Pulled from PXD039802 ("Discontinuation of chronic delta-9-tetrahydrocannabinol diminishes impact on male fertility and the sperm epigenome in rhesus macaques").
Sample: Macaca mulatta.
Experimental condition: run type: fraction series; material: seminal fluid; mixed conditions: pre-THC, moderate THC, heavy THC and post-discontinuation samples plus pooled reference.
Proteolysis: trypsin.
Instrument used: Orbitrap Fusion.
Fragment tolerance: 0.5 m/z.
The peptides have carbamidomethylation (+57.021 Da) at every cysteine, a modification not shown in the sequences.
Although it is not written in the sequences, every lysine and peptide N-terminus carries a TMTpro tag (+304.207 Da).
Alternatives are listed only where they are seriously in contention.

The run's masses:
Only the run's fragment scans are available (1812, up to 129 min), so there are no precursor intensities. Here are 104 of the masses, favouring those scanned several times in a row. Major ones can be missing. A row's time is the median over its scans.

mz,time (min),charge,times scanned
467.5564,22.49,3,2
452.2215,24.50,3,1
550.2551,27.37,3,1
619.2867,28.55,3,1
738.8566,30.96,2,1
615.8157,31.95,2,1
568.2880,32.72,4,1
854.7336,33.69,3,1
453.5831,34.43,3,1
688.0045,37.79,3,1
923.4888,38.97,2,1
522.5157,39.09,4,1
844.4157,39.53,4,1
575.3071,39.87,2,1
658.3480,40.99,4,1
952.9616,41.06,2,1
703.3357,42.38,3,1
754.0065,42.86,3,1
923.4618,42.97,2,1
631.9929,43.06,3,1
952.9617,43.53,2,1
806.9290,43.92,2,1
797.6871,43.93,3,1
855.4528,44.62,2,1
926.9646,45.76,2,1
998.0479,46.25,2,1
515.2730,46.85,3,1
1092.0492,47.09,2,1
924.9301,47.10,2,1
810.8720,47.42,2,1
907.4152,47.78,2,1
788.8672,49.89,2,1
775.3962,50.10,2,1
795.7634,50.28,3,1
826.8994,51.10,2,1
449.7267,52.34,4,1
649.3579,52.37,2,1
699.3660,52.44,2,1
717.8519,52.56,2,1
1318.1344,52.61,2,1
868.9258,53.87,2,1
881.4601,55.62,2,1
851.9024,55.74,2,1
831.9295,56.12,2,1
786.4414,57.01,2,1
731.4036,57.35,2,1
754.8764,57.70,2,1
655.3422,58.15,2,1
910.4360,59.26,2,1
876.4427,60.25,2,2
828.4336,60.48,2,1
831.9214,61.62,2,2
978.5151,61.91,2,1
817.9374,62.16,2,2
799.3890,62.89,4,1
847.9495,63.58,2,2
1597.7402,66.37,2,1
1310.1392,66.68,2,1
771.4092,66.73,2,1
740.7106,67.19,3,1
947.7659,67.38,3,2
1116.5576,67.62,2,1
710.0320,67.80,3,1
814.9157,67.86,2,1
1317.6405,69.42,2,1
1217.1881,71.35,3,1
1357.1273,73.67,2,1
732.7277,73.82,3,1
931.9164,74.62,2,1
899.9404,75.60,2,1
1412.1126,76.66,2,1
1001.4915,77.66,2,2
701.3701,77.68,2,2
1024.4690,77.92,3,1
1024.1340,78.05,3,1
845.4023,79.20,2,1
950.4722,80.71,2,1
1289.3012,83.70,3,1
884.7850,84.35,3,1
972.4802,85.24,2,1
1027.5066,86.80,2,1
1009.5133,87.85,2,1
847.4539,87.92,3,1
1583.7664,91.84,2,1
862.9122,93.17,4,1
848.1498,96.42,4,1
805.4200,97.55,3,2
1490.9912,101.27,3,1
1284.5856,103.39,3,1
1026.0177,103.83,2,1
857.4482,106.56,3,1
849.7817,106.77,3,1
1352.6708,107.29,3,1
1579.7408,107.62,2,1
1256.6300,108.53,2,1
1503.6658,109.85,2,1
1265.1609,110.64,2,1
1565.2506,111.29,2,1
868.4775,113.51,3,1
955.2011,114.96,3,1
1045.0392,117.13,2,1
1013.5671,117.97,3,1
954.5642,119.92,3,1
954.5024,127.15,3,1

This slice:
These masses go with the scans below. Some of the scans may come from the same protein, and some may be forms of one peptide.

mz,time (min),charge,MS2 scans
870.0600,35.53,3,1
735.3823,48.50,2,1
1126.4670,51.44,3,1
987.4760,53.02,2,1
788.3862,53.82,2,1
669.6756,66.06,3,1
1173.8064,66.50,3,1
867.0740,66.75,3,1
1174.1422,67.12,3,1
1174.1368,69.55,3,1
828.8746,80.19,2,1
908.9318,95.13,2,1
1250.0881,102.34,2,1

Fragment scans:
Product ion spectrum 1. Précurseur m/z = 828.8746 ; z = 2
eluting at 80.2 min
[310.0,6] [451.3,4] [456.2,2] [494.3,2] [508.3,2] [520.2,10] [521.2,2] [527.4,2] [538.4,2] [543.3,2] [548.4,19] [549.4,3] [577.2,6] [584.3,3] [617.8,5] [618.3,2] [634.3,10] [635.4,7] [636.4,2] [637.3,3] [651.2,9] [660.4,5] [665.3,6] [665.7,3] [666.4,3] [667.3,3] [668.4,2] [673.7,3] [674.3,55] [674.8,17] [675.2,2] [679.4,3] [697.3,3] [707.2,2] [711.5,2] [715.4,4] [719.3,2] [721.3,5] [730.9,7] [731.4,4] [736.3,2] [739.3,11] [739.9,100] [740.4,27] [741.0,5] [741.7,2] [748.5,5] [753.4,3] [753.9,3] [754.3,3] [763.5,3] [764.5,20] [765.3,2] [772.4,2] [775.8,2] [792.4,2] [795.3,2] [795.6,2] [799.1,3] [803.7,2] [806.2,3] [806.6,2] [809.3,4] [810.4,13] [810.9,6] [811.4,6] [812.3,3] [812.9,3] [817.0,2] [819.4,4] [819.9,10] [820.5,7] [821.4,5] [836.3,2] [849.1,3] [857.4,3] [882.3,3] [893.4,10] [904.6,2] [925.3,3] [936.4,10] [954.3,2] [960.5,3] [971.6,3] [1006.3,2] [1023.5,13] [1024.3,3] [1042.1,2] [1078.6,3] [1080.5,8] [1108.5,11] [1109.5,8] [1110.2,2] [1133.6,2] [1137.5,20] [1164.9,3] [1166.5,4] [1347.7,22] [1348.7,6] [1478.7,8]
Best match: DACLGDSGGPLMC
Conf.: 99%
Marked peaks: y2 +MC at 310.0; y4 +PL at 520.2; y5 +G at 577.2; y6 +G at 634.3; y7 +S at 721.3; y8 +D at 836.3; y9 +G at 893.4; y11 +CL at 1166.5; b3 +DAC at 651.2; b4 +L at 764.5; b5 +G at 821.4; b6 +D at 936.4; b7 +S at 1023.5; b8 +G at 1080.5; b9 +G at 1137.5; b11 +PL at 1347.7; b12 +M at 1478.7; precursor-H2O++ at 819.9; y4 M+1 at 521.2; b4 M+1 at 765.3; b7 M+1 at 1024.3; b11 M+1 at 1348.7

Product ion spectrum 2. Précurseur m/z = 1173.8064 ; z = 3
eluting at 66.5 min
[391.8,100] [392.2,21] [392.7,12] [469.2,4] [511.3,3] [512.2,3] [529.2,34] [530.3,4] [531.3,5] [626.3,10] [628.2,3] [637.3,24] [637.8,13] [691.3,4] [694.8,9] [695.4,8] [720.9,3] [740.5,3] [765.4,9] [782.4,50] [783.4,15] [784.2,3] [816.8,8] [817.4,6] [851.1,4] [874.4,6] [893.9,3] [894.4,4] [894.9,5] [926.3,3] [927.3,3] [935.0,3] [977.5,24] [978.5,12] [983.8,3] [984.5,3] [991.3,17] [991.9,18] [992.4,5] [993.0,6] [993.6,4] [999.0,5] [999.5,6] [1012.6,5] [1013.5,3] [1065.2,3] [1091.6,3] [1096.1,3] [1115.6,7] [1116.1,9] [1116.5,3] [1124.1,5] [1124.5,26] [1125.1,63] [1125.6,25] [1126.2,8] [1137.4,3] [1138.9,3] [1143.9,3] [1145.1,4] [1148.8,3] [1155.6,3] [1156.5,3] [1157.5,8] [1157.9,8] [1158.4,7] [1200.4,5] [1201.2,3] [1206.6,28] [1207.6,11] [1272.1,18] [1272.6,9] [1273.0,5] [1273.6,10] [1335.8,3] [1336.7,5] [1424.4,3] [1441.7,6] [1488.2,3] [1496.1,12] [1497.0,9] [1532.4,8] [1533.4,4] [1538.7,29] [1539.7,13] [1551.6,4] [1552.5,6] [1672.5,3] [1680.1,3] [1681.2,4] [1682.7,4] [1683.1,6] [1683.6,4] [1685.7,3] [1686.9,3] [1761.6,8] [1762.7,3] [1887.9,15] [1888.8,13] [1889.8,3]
Best match: LLCNGDNDCGDFSDEDDCESDPRPPCR
Conf.: 99%
Marked peaks: y4 at 529.2; y6 +PR at 782.4; y6++ at 391.8; y8 +SD at 984.5; y10 +CE at 1273.6; y10++ at 637.3; y11++ +D at 694.8; y13++ +ED at 816.8; y14++ +D at 874.4; y16++ +FS at 991.9; y19++ +CGD at 1157.5; y21++ +ND at 1272.1; y26++ at 1551.6; b2 +LL at 531.3; b6 at 977.5; b7 +N at 1091.6; b8 +D at 1206.6; b11 +CGD at 1538.7; b12 +F at 1685.7; b14 +SD at 1887.9; b17++ +EDD at 1124.1; b23++ at 1496.1; y4-H2O at 511.3; y6-NH3 at 765.4; y4 M+1 at 530.3; y6 M+1 at 783.4; b6 M+1 at 978.5; b8 M+1 at 1207.6; b11 M+1 at 1539.7; b14 M+1 at 1888.8

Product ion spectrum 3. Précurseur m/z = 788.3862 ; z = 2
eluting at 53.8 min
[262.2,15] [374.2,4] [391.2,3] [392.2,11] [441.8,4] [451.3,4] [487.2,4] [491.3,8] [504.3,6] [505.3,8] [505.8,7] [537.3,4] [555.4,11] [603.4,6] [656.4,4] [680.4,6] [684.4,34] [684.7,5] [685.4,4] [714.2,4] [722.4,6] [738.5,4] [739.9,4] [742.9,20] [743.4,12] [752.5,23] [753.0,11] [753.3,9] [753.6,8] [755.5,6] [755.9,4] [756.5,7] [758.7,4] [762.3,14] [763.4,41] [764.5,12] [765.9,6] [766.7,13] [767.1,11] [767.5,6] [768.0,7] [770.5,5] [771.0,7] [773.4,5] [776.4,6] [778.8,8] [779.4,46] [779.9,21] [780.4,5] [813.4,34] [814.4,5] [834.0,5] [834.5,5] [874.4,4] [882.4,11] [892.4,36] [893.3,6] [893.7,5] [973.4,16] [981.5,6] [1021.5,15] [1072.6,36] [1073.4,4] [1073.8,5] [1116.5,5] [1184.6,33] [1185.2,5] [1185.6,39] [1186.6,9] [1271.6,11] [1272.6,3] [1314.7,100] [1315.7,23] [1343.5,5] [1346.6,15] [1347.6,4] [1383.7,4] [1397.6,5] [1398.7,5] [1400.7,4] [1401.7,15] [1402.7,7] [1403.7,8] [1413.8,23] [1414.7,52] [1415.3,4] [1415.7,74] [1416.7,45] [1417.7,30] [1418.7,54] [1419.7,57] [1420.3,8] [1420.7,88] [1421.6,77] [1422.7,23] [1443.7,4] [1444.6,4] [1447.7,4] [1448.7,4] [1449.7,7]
Best match: SYEECVIESR
Conf.: 99%
Marked peaks: y2 +SR at 262.2; y3 +E at 391.2; y4 +I at 504.3; y5 +V at 603.4; y6 +C at 763.4; y7 +E at 892.4; y8 +E at 1021.5; y9 +Y at 1184.6; b1 +S at 392.2; b2 +Y at 555.4; b3 +E at 684.4; b4 +E at 813.4; b5 +C at 973.4; b6 +V at 1072.6; b7 +I at 1185.6; b8 +E at 1314.7; b9 +S at 1401.7; y3-NH3 at 374.2; y7-H2O at 874.4; b2-H2O at 537.3; b9-H2O at 1383.7; a3 at 656.4; precursor-H2O++ at 779.4; y6 M+1 at 764.5; b4 M+1 at 814.4; y7 M+1 at 893.3; b6 M+1 at 1073.4; b7 M+1 at 1186.6; b8 M+1 at 1315.7; b9 M+1 at 1402.7

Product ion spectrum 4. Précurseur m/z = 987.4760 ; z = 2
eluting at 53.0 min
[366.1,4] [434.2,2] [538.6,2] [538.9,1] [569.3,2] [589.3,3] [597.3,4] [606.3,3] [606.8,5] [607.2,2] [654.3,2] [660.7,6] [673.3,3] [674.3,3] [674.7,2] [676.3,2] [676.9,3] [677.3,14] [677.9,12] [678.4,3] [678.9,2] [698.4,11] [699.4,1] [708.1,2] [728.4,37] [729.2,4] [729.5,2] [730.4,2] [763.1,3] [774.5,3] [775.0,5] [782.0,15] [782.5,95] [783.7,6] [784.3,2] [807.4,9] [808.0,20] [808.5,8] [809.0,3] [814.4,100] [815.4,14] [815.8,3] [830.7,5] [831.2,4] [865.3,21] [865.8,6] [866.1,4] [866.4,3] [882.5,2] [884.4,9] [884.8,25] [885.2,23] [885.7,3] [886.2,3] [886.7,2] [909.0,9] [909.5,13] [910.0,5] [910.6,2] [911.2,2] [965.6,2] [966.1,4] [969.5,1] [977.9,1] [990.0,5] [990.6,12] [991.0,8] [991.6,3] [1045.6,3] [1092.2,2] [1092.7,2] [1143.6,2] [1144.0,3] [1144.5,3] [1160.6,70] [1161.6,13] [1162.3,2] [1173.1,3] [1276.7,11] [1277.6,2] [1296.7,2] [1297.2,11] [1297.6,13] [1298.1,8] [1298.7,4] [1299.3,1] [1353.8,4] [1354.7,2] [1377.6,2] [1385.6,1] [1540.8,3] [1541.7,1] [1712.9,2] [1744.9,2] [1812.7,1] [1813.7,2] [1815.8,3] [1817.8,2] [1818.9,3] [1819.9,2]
Best match: EYTPSYDPQPTESR
Conf.: 99%
Marked peaks: y5 at 589.3; y7 +PQ at 814.4; y9 +YD at 1092.7; y11 +PS at 1276.7; y13 +YT at 1540.8; b2 +EY at 597.3; b3 +T at 698.4; b6 +PSY at 1045.6; b7 +D at 1160.6; b12 at 1712.9; y7 M+1 at 815.4; b7 M+1 at 1161.6; y11 M+1 at 1277.6; y13 M+1 at 1541.7

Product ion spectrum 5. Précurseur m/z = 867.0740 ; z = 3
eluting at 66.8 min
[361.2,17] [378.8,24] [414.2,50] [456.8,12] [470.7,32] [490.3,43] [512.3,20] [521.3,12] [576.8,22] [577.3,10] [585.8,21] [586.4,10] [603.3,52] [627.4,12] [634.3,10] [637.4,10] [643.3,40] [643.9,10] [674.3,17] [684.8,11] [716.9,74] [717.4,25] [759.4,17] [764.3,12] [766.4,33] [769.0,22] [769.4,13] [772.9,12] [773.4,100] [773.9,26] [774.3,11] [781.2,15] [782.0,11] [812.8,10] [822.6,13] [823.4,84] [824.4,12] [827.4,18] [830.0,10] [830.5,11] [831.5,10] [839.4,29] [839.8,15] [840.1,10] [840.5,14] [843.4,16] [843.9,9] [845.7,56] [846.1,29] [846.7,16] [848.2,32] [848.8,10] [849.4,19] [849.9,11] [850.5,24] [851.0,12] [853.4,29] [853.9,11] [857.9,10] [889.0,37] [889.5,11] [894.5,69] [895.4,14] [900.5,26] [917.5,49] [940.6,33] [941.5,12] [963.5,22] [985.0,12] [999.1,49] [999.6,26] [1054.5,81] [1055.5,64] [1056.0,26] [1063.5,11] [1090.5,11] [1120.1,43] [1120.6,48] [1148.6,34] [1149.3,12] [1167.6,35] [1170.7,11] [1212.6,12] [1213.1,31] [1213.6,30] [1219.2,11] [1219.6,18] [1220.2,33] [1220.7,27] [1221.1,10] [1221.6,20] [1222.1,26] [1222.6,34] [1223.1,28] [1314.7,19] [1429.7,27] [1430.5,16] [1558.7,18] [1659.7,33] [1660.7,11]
Best match: GAGHEAITEDM[Oxidation]LCAGYLEGER
Conf.: 99%
Marked peaks: y3 +GER at 361.2; y5 +LE at 603.3; y6 +Y at 766.4; y7 +G at 823.4; y8 +A at 894.5; y9 +C at 1054.5; y10 +L at 1167.6; y11 +M[Oxidation] at 1314.7; y12 +D at 1429.7; y13 +E at 1558.7; y14 +T at 1659.7; y14++ at 830.5; b4 at 627.4; b5++ +E at 378.8; b6 +A at 827.4; b6++ at 414.2; b7 +I at 940.6; b7++ at 470.7; b8++ +T at 521.3; b9 +E at 1170.7; b10++ +D at 643.3; b11++ +M[Oxidation] at 716.9; b12++ +L at 773.4; b13++ +C at 853.4; b14++ +A at 889.0; b15++ +G at 917.5; b16++ +Y at 999.1; b19++ +LEG at 1148.6; b20++ +E at 1213.1; b10-H2O++ at 634.3; b12-H2O++ at 764.3; y4 or b3 at 490.3; y7 M+1 at 824.4; y8 M+1 at 895.4; b7 M+1 at 941.5; y12 M+1 at 1430.5; y14 M+1 at 1660.7

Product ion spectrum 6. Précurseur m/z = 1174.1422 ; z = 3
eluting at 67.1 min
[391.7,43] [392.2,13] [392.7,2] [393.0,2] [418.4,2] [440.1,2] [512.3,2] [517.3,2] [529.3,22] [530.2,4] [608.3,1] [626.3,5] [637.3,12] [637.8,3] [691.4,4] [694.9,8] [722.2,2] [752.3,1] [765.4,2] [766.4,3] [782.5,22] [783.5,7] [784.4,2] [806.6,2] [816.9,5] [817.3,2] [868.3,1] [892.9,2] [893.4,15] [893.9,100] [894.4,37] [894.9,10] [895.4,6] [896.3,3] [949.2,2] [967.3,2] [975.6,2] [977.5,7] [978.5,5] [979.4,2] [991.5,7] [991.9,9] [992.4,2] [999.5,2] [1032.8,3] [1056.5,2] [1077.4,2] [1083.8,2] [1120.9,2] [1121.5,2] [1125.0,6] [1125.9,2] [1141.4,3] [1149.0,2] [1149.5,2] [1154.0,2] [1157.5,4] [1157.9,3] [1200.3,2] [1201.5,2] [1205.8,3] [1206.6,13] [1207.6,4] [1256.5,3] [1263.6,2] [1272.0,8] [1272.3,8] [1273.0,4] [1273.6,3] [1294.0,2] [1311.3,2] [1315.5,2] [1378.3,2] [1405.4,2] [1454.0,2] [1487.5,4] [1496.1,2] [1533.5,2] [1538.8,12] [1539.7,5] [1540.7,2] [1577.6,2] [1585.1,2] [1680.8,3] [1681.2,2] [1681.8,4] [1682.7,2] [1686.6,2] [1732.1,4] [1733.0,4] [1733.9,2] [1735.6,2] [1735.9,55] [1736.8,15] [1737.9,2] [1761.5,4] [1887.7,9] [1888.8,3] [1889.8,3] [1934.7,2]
Best match: LLCNGDNDCGDFSDEDDCESDPRPPCR with an M+1 precursor
Conf.: 55%
Runners-up: LLCN[Deamidated]GDNDCGDFSDEDDCESDPRPPCR, 30%
The 1 Da shift has two readings: isotope or deamidation.
Marked peaks for the first candidate: y4 at 529.3; y6 +PR at 782.5; y6++ at 391.7; y10 at 1273.6; y10++ at 637.3; y11++ +D at 694.9; y13++ +ED at 816.9; y16++ +FSD at 991.9; y19++ +CGD at 1157.5; y21++ +ND at 1272.3; b1 +L at 418.4; b3 +LC at 691.4; b6 +NGD at 977.5; b8 +ND at 1206.6; b11 +CGD at 1538.8; b14 +FSD at 1887.7; b23++ at 1496.1; y6-NH3 at 765.4; y10-NH3 at 1256.5; y4 M+1 at 530.2; y6 M+1 at 783.5; b6 M+1 at 978.5; b8 M+1 at 1207.6; b11 M+1 at 1539.7; b14 M+1 at 1888.8

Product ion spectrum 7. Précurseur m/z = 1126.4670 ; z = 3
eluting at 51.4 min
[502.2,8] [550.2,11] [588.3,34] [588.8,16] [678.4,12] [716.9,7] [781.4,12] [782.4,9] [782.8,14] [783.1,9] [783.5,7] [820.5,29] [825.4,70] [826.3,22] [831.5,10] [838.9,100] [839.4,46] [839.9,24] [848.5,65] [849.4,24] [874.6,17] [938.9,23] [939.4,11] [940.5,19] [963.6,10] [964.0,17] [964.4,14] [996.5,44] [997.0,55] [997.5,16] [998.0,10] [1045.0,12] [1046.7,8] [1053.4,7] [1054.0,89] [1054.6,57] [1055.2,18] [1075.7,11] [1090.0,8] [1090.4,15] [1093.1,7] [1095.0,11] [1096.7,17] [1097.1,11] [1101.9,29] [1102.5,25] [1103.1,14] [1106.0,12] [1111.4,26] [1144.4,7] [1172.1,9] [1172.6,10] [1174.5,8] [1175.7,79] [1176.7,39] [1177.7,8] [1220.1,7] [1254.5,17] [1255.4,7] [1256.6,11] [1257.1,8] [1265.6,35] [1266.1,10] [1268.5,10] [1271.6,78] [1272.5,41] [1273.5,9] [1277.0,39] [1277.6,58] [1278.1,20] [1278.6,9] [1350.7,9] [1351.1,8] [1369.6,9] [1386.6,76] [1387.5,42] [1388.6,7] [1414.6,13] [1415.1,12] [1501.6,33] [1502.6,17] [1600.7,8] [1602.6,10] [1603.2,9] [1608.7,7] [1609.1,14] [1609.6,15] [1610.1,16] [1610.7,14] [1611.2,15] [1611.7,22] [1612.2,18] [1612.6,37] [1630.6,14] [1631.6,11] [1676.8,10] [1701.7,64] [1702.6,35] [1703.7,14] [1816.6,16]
Best match: RQCVPTEPCEDAEDDCGNDFQCGTGR
Conf.: 99%
Marked peaks: y5 at 550.2; y6 +Q at 678.4; y7 +F at 825.4; y8 +D at 940.5; y9 +N at 1054.6; y10 +G at 1111.4; y11 +C at 1271.6; y12 +D at 1386.6; y13 +D at 1501.6; y14 +E at 1630.6; y15 +A at 1701.7; y16 +D at 1816.6; y18++ +CE at 1053.4; y19++ +P at 1101.9; y22++ +PTE at 1265.6; b4 at 848.5; b6 +PT at 1046.7; b7 +E at 1175.7; b7++ at 588.3; b9++ +PC at 716.9; b10++ +E at 781.4; b11 +D at 1676.8; b11++ at 838.9; b12++ +A at 874.6; b13++ +E at 938.9; b14++ +D at 996.5; b15++ +D at 1054.0; b19++ at 1277.0; b20++ +F at 1350.7; b21++ +Q at 1414.6; y11-NH3 at 1254.5; y12-NH3 at 1369.6; y19-H2O++ at 1093.1; b4-NH3 at 831.5; a4 at 820.5; y7 M+1 at 826.3; b4 M+1 at 849.4; b7 M+1 at 1176.7; y11-NH3 M+1 at 1255.4; y11 M+1 at 1272.5; y12 M+1 at 1387.5; y13 M+1 at 1502.6; y14 M+1 at 1631.6; y15 M+1 at 1702.6

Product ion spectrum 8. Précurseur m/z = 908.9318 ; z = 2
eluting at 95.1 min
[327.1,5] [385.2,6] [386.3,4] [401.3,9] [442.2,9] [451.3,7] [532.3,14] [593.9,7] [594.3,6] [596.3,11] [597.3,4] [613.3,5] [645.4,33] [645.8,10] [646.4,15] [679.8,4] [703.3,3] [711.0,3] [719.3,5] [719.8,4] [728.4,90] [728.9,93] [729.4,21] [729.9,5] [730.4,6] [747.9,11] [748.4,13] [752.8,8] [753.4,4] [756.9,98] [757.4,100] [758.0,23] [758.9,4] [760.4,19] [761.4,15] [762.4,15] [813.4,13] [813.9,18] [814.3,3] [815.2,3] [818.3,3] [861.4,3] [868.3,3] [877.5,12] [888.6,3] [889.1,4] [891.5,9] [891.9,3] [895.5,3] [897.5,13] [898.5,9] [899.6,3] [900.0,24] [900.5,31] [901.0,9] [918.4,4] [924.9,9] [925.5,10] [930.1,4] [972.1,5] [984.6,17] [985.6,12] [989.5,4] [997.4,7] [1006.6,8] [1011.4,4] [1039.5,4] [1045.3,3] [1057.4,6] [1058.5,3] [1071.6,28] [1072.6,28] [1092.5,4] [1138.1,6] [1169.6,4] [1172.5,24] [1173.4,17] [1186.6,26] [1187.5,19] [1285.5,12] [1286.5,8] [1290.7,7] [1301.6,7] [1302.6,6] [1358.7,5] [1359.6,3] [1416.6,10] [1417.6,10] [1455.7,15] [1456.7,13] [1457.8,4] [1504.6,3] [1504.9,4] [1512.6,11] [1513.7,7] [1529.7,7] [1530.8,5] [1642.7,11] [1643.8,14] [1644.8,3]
Best match: unknown

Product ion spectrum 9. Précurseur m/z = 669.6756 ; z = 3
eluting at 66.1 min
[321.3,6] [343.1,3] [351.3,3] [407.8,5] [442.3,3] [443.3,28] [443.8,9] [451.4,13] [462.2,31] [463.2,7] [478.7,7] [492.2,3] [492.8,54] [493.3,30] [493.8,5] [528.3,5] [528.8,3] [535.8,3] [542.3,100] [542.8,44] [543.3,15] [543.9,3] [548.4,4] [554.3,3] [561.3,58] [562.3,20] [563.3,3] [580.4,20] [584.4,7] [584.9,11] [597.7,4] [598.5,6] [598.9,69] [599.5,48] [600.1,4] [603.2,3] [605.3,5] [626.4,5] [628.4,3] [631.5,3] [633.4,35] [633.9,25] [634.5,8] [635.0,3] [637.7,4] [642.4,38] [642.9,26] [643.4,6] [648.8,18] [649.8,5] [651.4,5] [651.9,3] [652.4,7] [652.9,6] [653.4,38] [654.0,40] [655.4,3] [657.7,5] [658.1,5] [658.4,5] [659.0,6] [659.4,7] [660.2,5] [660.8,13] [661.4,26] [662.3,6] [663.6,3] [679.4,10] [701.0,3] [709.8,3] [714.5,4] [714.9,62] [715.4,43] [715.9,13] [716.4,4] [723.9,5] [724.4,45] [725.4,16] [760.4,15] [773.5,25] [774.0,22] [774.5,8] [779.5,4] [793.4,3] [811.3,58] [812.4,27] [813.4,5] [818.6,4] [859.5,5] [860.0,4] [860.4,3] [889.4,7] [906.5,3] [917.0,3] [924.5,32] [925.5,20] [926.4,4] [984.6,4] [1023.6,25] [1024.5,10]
Best match: HQDEAVVLSYVN[Deamidated]GDR
Conf.: 95%
Marked peaks: y4 at 462.2; y5 +V at 561.3; y6 +Y at 724.4; y7 +S at 811.3; y8 +L at 924.5; y9 +V at 1023.6; b1 +H at 442.3; b5++ at 443.3; b6 +V at 984.6; b6++ at 492.8; b8++ +VL at 598.9; b9++ +S at 642.4; b11++ +YV at 773.5; b13++ +N[Deamidated]G at 859.5; b9-H2O++ at 633.4; b10-H2O++ at 714.9; a2 or b7++ at 542.3; y4 M+1 at 463.2; y5 M+1 at 562.3; y6 M+1 at 725.4; y7 M+1 at 812.4; y8 M+1 at 925.5; y9 M+1 at 1024.5

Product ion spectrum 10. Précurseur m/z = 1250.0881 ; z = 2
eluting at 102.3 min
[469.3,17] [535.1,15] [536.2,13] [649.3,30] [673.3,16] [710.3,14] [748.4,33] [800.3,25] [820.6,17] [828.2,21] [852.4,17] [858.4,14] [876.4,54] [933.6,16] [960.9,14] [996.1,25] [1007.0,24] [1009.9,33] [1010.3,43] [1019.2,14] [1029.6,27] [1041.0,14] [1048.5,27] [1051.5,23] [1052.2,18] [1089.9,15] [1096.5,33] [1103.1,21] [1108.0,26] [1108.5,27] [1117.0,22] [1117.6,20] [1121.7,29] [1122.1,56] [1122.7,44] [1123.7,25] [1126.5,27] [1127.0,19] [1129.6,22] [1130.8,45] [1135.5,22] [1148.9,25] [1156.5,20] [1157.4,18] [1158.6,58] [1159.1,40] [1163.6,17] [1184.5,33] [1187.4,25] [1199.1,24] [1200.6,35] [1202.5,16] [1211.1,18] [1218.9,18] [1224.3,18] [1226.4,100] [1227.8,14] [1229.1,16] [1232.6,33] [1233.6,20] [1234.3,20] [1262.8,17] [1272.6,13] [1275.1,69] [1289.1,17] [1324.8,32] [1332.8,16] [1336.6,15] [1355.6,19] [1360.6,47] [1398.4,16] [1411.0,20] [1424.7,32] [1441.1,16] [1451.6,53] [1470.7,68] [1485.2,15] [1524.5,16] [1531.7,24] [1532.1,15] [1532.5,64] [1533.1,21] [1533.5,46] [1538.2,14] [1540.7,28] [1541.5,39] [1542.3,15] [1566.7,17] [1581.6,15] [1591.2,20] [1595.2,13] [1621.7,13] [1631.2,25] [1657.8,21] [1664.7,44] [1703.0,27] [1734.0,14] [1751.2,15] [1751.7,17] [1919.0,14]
Best match: EEAGELDFCDGHSPAVTITF
Conf.: 99%
Marked peaks: y7 at 748.4; y10 +GHS at 1029.6; y13 +FCD at 1451.6; y14 +D at 1566.7; b5 at 820.6; b7 +LD at 1048.5; b9 +FC at 1355.6; b10 +D at 1470.7; b12 +GH at 1664.7; b13 +S at 1751.7; b13++ at 876.4; b16++ +PAV at 1009.9; b4-H2O at 673.3; a2 at 535.1; b6 or y17++ at 933.6

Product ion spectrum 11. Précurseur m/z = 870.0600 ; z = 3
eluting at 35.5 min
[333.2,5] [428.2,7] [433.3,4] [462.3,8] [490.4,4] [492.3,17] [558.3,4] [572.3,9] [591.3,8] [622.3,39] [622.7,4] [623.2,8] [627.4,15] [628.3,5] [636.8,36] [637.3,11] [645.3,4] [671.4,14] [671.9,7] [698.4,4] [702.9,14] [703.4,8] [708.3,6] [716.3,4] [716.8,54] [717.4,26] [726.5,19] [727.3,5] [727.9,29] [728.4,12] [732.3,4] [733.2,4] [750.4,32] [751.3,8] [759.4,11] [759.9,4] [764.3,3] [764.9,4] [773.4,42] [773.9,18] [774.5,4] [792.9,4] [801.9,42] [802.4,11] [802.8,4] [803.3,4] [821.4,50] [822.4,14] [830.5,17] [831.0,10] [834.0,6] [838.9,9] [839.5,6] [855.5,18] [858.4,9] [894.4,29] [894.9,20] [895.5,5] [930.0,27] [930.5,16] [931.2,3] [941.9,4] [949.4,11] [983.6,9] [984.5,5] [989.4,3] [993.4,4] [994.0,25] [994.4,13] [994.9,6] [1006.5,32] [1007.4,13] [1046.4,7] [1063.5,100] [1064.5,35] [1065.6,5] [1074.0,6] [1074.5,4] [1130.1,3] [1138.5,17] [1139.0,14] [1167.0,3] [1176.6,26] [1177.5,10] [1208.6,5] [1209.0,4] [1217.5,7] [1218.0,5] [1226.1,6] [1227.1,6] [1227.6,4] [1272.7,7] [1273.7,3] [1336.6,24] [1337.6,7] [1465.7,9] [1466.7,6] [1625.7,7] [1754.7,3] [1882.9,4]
Best match: QGHVEQCECLGGQAQCEGTR
Conf.: 99%
Marked peaks: y3 +GTR at 333.2; y4 +E at 462.3; y5 +C at 622.3; y6 +Q at 750.4; y7 +A at 821.4; y8 +Q at 949.4; y9 +G at 1006.5; y10 +G at 1063.5; y11 +L at 1176.6; y12 +C at 1336.6; y13 +E at 1465.7; y14 +C at 1625.7; y16 +EQ at 1882.9; y16++ at 941.9; b1 +Q at 433.3; b2 +G at 490.4; b3 +H at 627.4; b4 +V at 726.5; b5 +E at 855.5; b5++ at 428.2; b6 +Q at 983.6; b6++ at 492.3; b7++ +C at 572.3; b8 +E at 1272.7; b8++ at 636.8; b9++ +C at 716.8; b10++ +L at 773.4; b11++ +G at 801.9; b12++ +G at 830.5; b13++ +Q at 894.4; b14++ +A at 930.0; b15++ +Q at 994.0; b16++ +C at 1074.0; b17++ +E at 1138.5; b18++ +G at 1167.0; b19++ +T at 1217.5; y6-H2O at 732.3; y9-NH3 at 989.4; b10-H2O++ at 764.3; b11-H2O++ at 792.9; b19-H2O++ at 1208.6; a4 at 698.4; b3 M+1 at 628.3; y6 M+1 at 751.3; y7 M+1 at 822.4; b6 M+1 at 984.5; y9 M+1 at 1007.4; y10 M+1 at 1064.5; y11 M+1 at 1177.5; b8 M+1 at 1273.7; y12 M+1 at 1337.6; y13 M+1 at 1466.7

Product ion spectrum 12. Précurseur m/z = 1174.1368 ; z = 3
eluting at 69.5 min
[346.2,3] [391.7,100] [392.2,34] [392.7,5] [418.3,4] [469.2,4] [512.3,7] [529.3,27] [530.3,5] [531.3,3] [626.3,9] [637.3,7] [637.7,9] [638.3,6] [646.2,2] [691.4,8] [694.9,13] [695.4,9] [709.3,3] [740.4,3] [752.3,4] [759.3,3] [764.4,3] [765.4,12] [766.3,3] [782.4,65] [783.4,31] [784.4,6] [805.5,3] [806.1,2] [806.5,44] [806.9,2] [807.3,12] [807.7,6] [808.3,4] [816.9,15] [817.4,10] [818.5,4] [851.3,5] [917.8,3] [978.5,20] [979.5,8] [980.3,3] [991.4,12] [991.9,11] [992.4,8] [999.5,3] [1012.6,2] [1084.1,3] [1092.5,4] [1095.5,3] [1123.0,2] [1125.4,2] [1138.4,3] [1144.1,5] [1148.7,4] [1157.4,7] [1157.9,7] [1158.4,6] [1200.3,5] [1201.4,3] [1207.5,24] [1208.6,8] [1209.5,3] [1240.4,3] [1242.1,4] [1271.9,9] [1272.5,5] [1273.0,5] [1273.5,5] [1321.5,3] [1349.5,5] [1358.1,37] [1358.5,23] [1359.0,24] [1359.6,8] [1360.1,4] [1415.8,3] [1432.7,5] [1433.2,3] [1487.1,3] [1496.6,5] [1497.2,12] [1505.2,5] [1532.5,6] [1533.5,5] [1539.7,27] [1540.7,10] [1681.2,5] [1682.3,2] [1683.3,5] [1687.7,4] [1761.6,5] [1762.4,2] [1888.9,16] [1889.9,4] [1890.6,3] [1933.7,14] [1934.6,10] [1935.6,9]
Against scan 2, the neutral mass is about 0.99 Da heavier. Recurring here: scan 2's y6++, y10, y10++, y11++, y13++, y16++, y19++ and y21++.
Best match: LLCN[Deamidated]GDNDCGDFSDEDDCESDPRPPCR
Conf.: 98%
Marked peaks: y4 at 529.3; y6 +PR at 782.4; y6++ at 391.7; y10 at 1273.5; y10++ at 637.7; y11++ +D at 694.9; y12++ +D at 752.3; y13++ +E at 816.9; y15++ +SD at 917.8; y16++ +F at 991.4; y19++ +CGD at 1157.4; y21++ +ND at 1271.9; y23++ +GD at 1358.1; b1 +L at 418.3; b3 +LC at 691.4; b4 +N[Deamidated] at 806.5; b6 +GD at 978.5; b7 +N at 1092.5; b8 +D at 1207.5; b11 +CGD at 1539.7; b14 +FSD at 1888.9; b23++ at 1496.6; y4-NH3 at 512.3; y6-H2O at 764.4; y6-NH3 at 765.4; y9-H2O at 1095.5; y4 M+1 at 530.3; y6-NH3 M+1 at 766.3; y6 M+1 at 783.4; b6 M+1 at 979.5; b8 M+1 at 1208.6; b11 M+1 at 1540.7; b14 M+1 at 1889.9

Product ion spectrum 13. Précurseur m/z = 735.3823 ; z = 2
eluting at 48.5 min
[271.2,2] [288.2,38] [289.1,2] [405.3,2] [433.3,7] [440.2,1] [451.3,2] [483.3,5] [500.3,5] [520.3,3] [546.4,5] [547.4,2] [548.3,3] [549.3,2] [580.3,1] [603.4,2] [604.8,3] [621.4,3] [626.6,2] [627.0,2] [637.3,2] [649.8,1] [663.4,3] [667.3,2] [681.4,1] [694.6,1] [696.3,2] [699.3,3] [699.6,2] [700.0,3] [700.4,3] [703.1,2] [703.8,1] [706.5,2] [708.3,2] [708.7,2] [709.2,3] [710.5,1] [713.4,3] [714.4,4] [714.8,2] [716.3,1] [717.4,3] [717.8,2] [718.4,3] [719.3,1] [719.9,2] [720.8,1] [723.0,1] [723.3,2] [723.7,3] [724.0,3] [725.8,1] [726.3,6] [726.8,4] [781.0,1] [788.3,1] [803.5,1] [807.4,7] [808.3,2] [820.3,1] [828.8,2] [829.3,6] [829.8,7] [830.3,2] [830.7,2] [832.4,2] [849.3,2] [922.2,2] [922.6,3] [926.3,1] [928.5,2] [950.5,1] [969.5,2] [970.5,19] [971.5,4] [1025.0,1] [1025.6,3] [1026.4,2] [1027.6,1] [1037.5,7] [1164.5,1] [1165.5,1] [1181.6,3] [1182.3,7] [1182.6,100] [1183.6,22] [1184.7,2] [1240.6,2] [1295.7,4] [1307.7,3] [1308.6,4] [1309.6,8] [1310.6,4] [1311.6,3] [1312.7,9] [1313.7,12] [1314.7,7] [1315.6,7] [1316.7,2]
Best match: QSTDAYPDLR
Conf.: 99%
Marked peaks: y2 +LR at 288.2; y4 +PD at 500.3; y5 +Y at 663.4; y9 at 1037.5; b1 +Q at 433.3; b2 +S at 520.3; b3 +T at 621.4; b5 +DA at 807.4; b6 +Y at 970.5; b8 +PD at 1182.6; b9 +L at 1295.7; y4-NH3 at 483.3; y6-NH3 at 717.4; b5 M+1 at 808.3; b6 M+1 at 971.5; b8 M+1 at 1183.6

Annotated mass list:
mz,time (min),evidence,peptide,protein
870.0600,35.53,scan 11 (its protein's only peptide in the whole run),QGHVEQCECLGGQAQCEGTR,Hepatocyte growth factor activator serine protease (G7MFS9) (rests on one peptide)
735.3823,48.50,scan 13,QSTDAYPDLR,PROS1
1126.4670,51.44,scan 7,RQCVPTEPCEDAEDDCGNDFQCGTGR,Complement component C9 (F7GRY2)
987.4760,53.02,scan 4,EYTPSYDPQPTESR,Complement component C9 (F7GRY2)
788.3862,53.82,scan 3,SYEECVIESR,IGF2R
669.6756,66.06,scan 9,HQDEAVVLSYVN[Deamidated]GDR,IGF2R
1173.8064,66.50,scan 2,LLCNGDNDCGDFSDEDDCESDPRPPCR,Complement component C9 (F7GRY2)
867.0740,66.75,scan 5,GAGHEAITEDM[Oxidation]LCAGYLEGER,PRSS22
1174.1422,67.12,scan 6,LLCNGDNDCGDFSDEDDCESDPRPPCR with an M+1 precursor (uncertain),Complement component C9 (F7GRY2)
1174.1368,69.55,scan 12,LLCN[Deamidated]GDNDCGDFSDEDDCESDPRPPCR,Complement component C9 (F7GRY2)
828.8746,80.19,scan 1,DACLGDSGGPLMC,PRSS22
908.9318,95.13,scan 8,not assigned,-
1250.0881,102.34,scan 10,EEAGELDFCDGHSPAVTITF,IGF2R

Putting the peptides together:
- Scans 1 and 5: 2 peptides of Serine protease 22 (PRSS22, A0A1D5R5A4). These scans cover residues 321-354 of its 423 residues.
- Scans 2, 4, 6, 7 and 12: 3 peptides of Complement component C9 (C9, F7GRY2). These scans cover residues 22-35, 86-111 and 117-143 of its 561 residues.
- Scans 3, 9 and 10: 3 peptides of Cation-independent mannose-6-phosphate receptor (IGF2R, F6RDI1). These scans cover residues 267-286, 1878-1892 and 1913-1922 of its 2491 residues.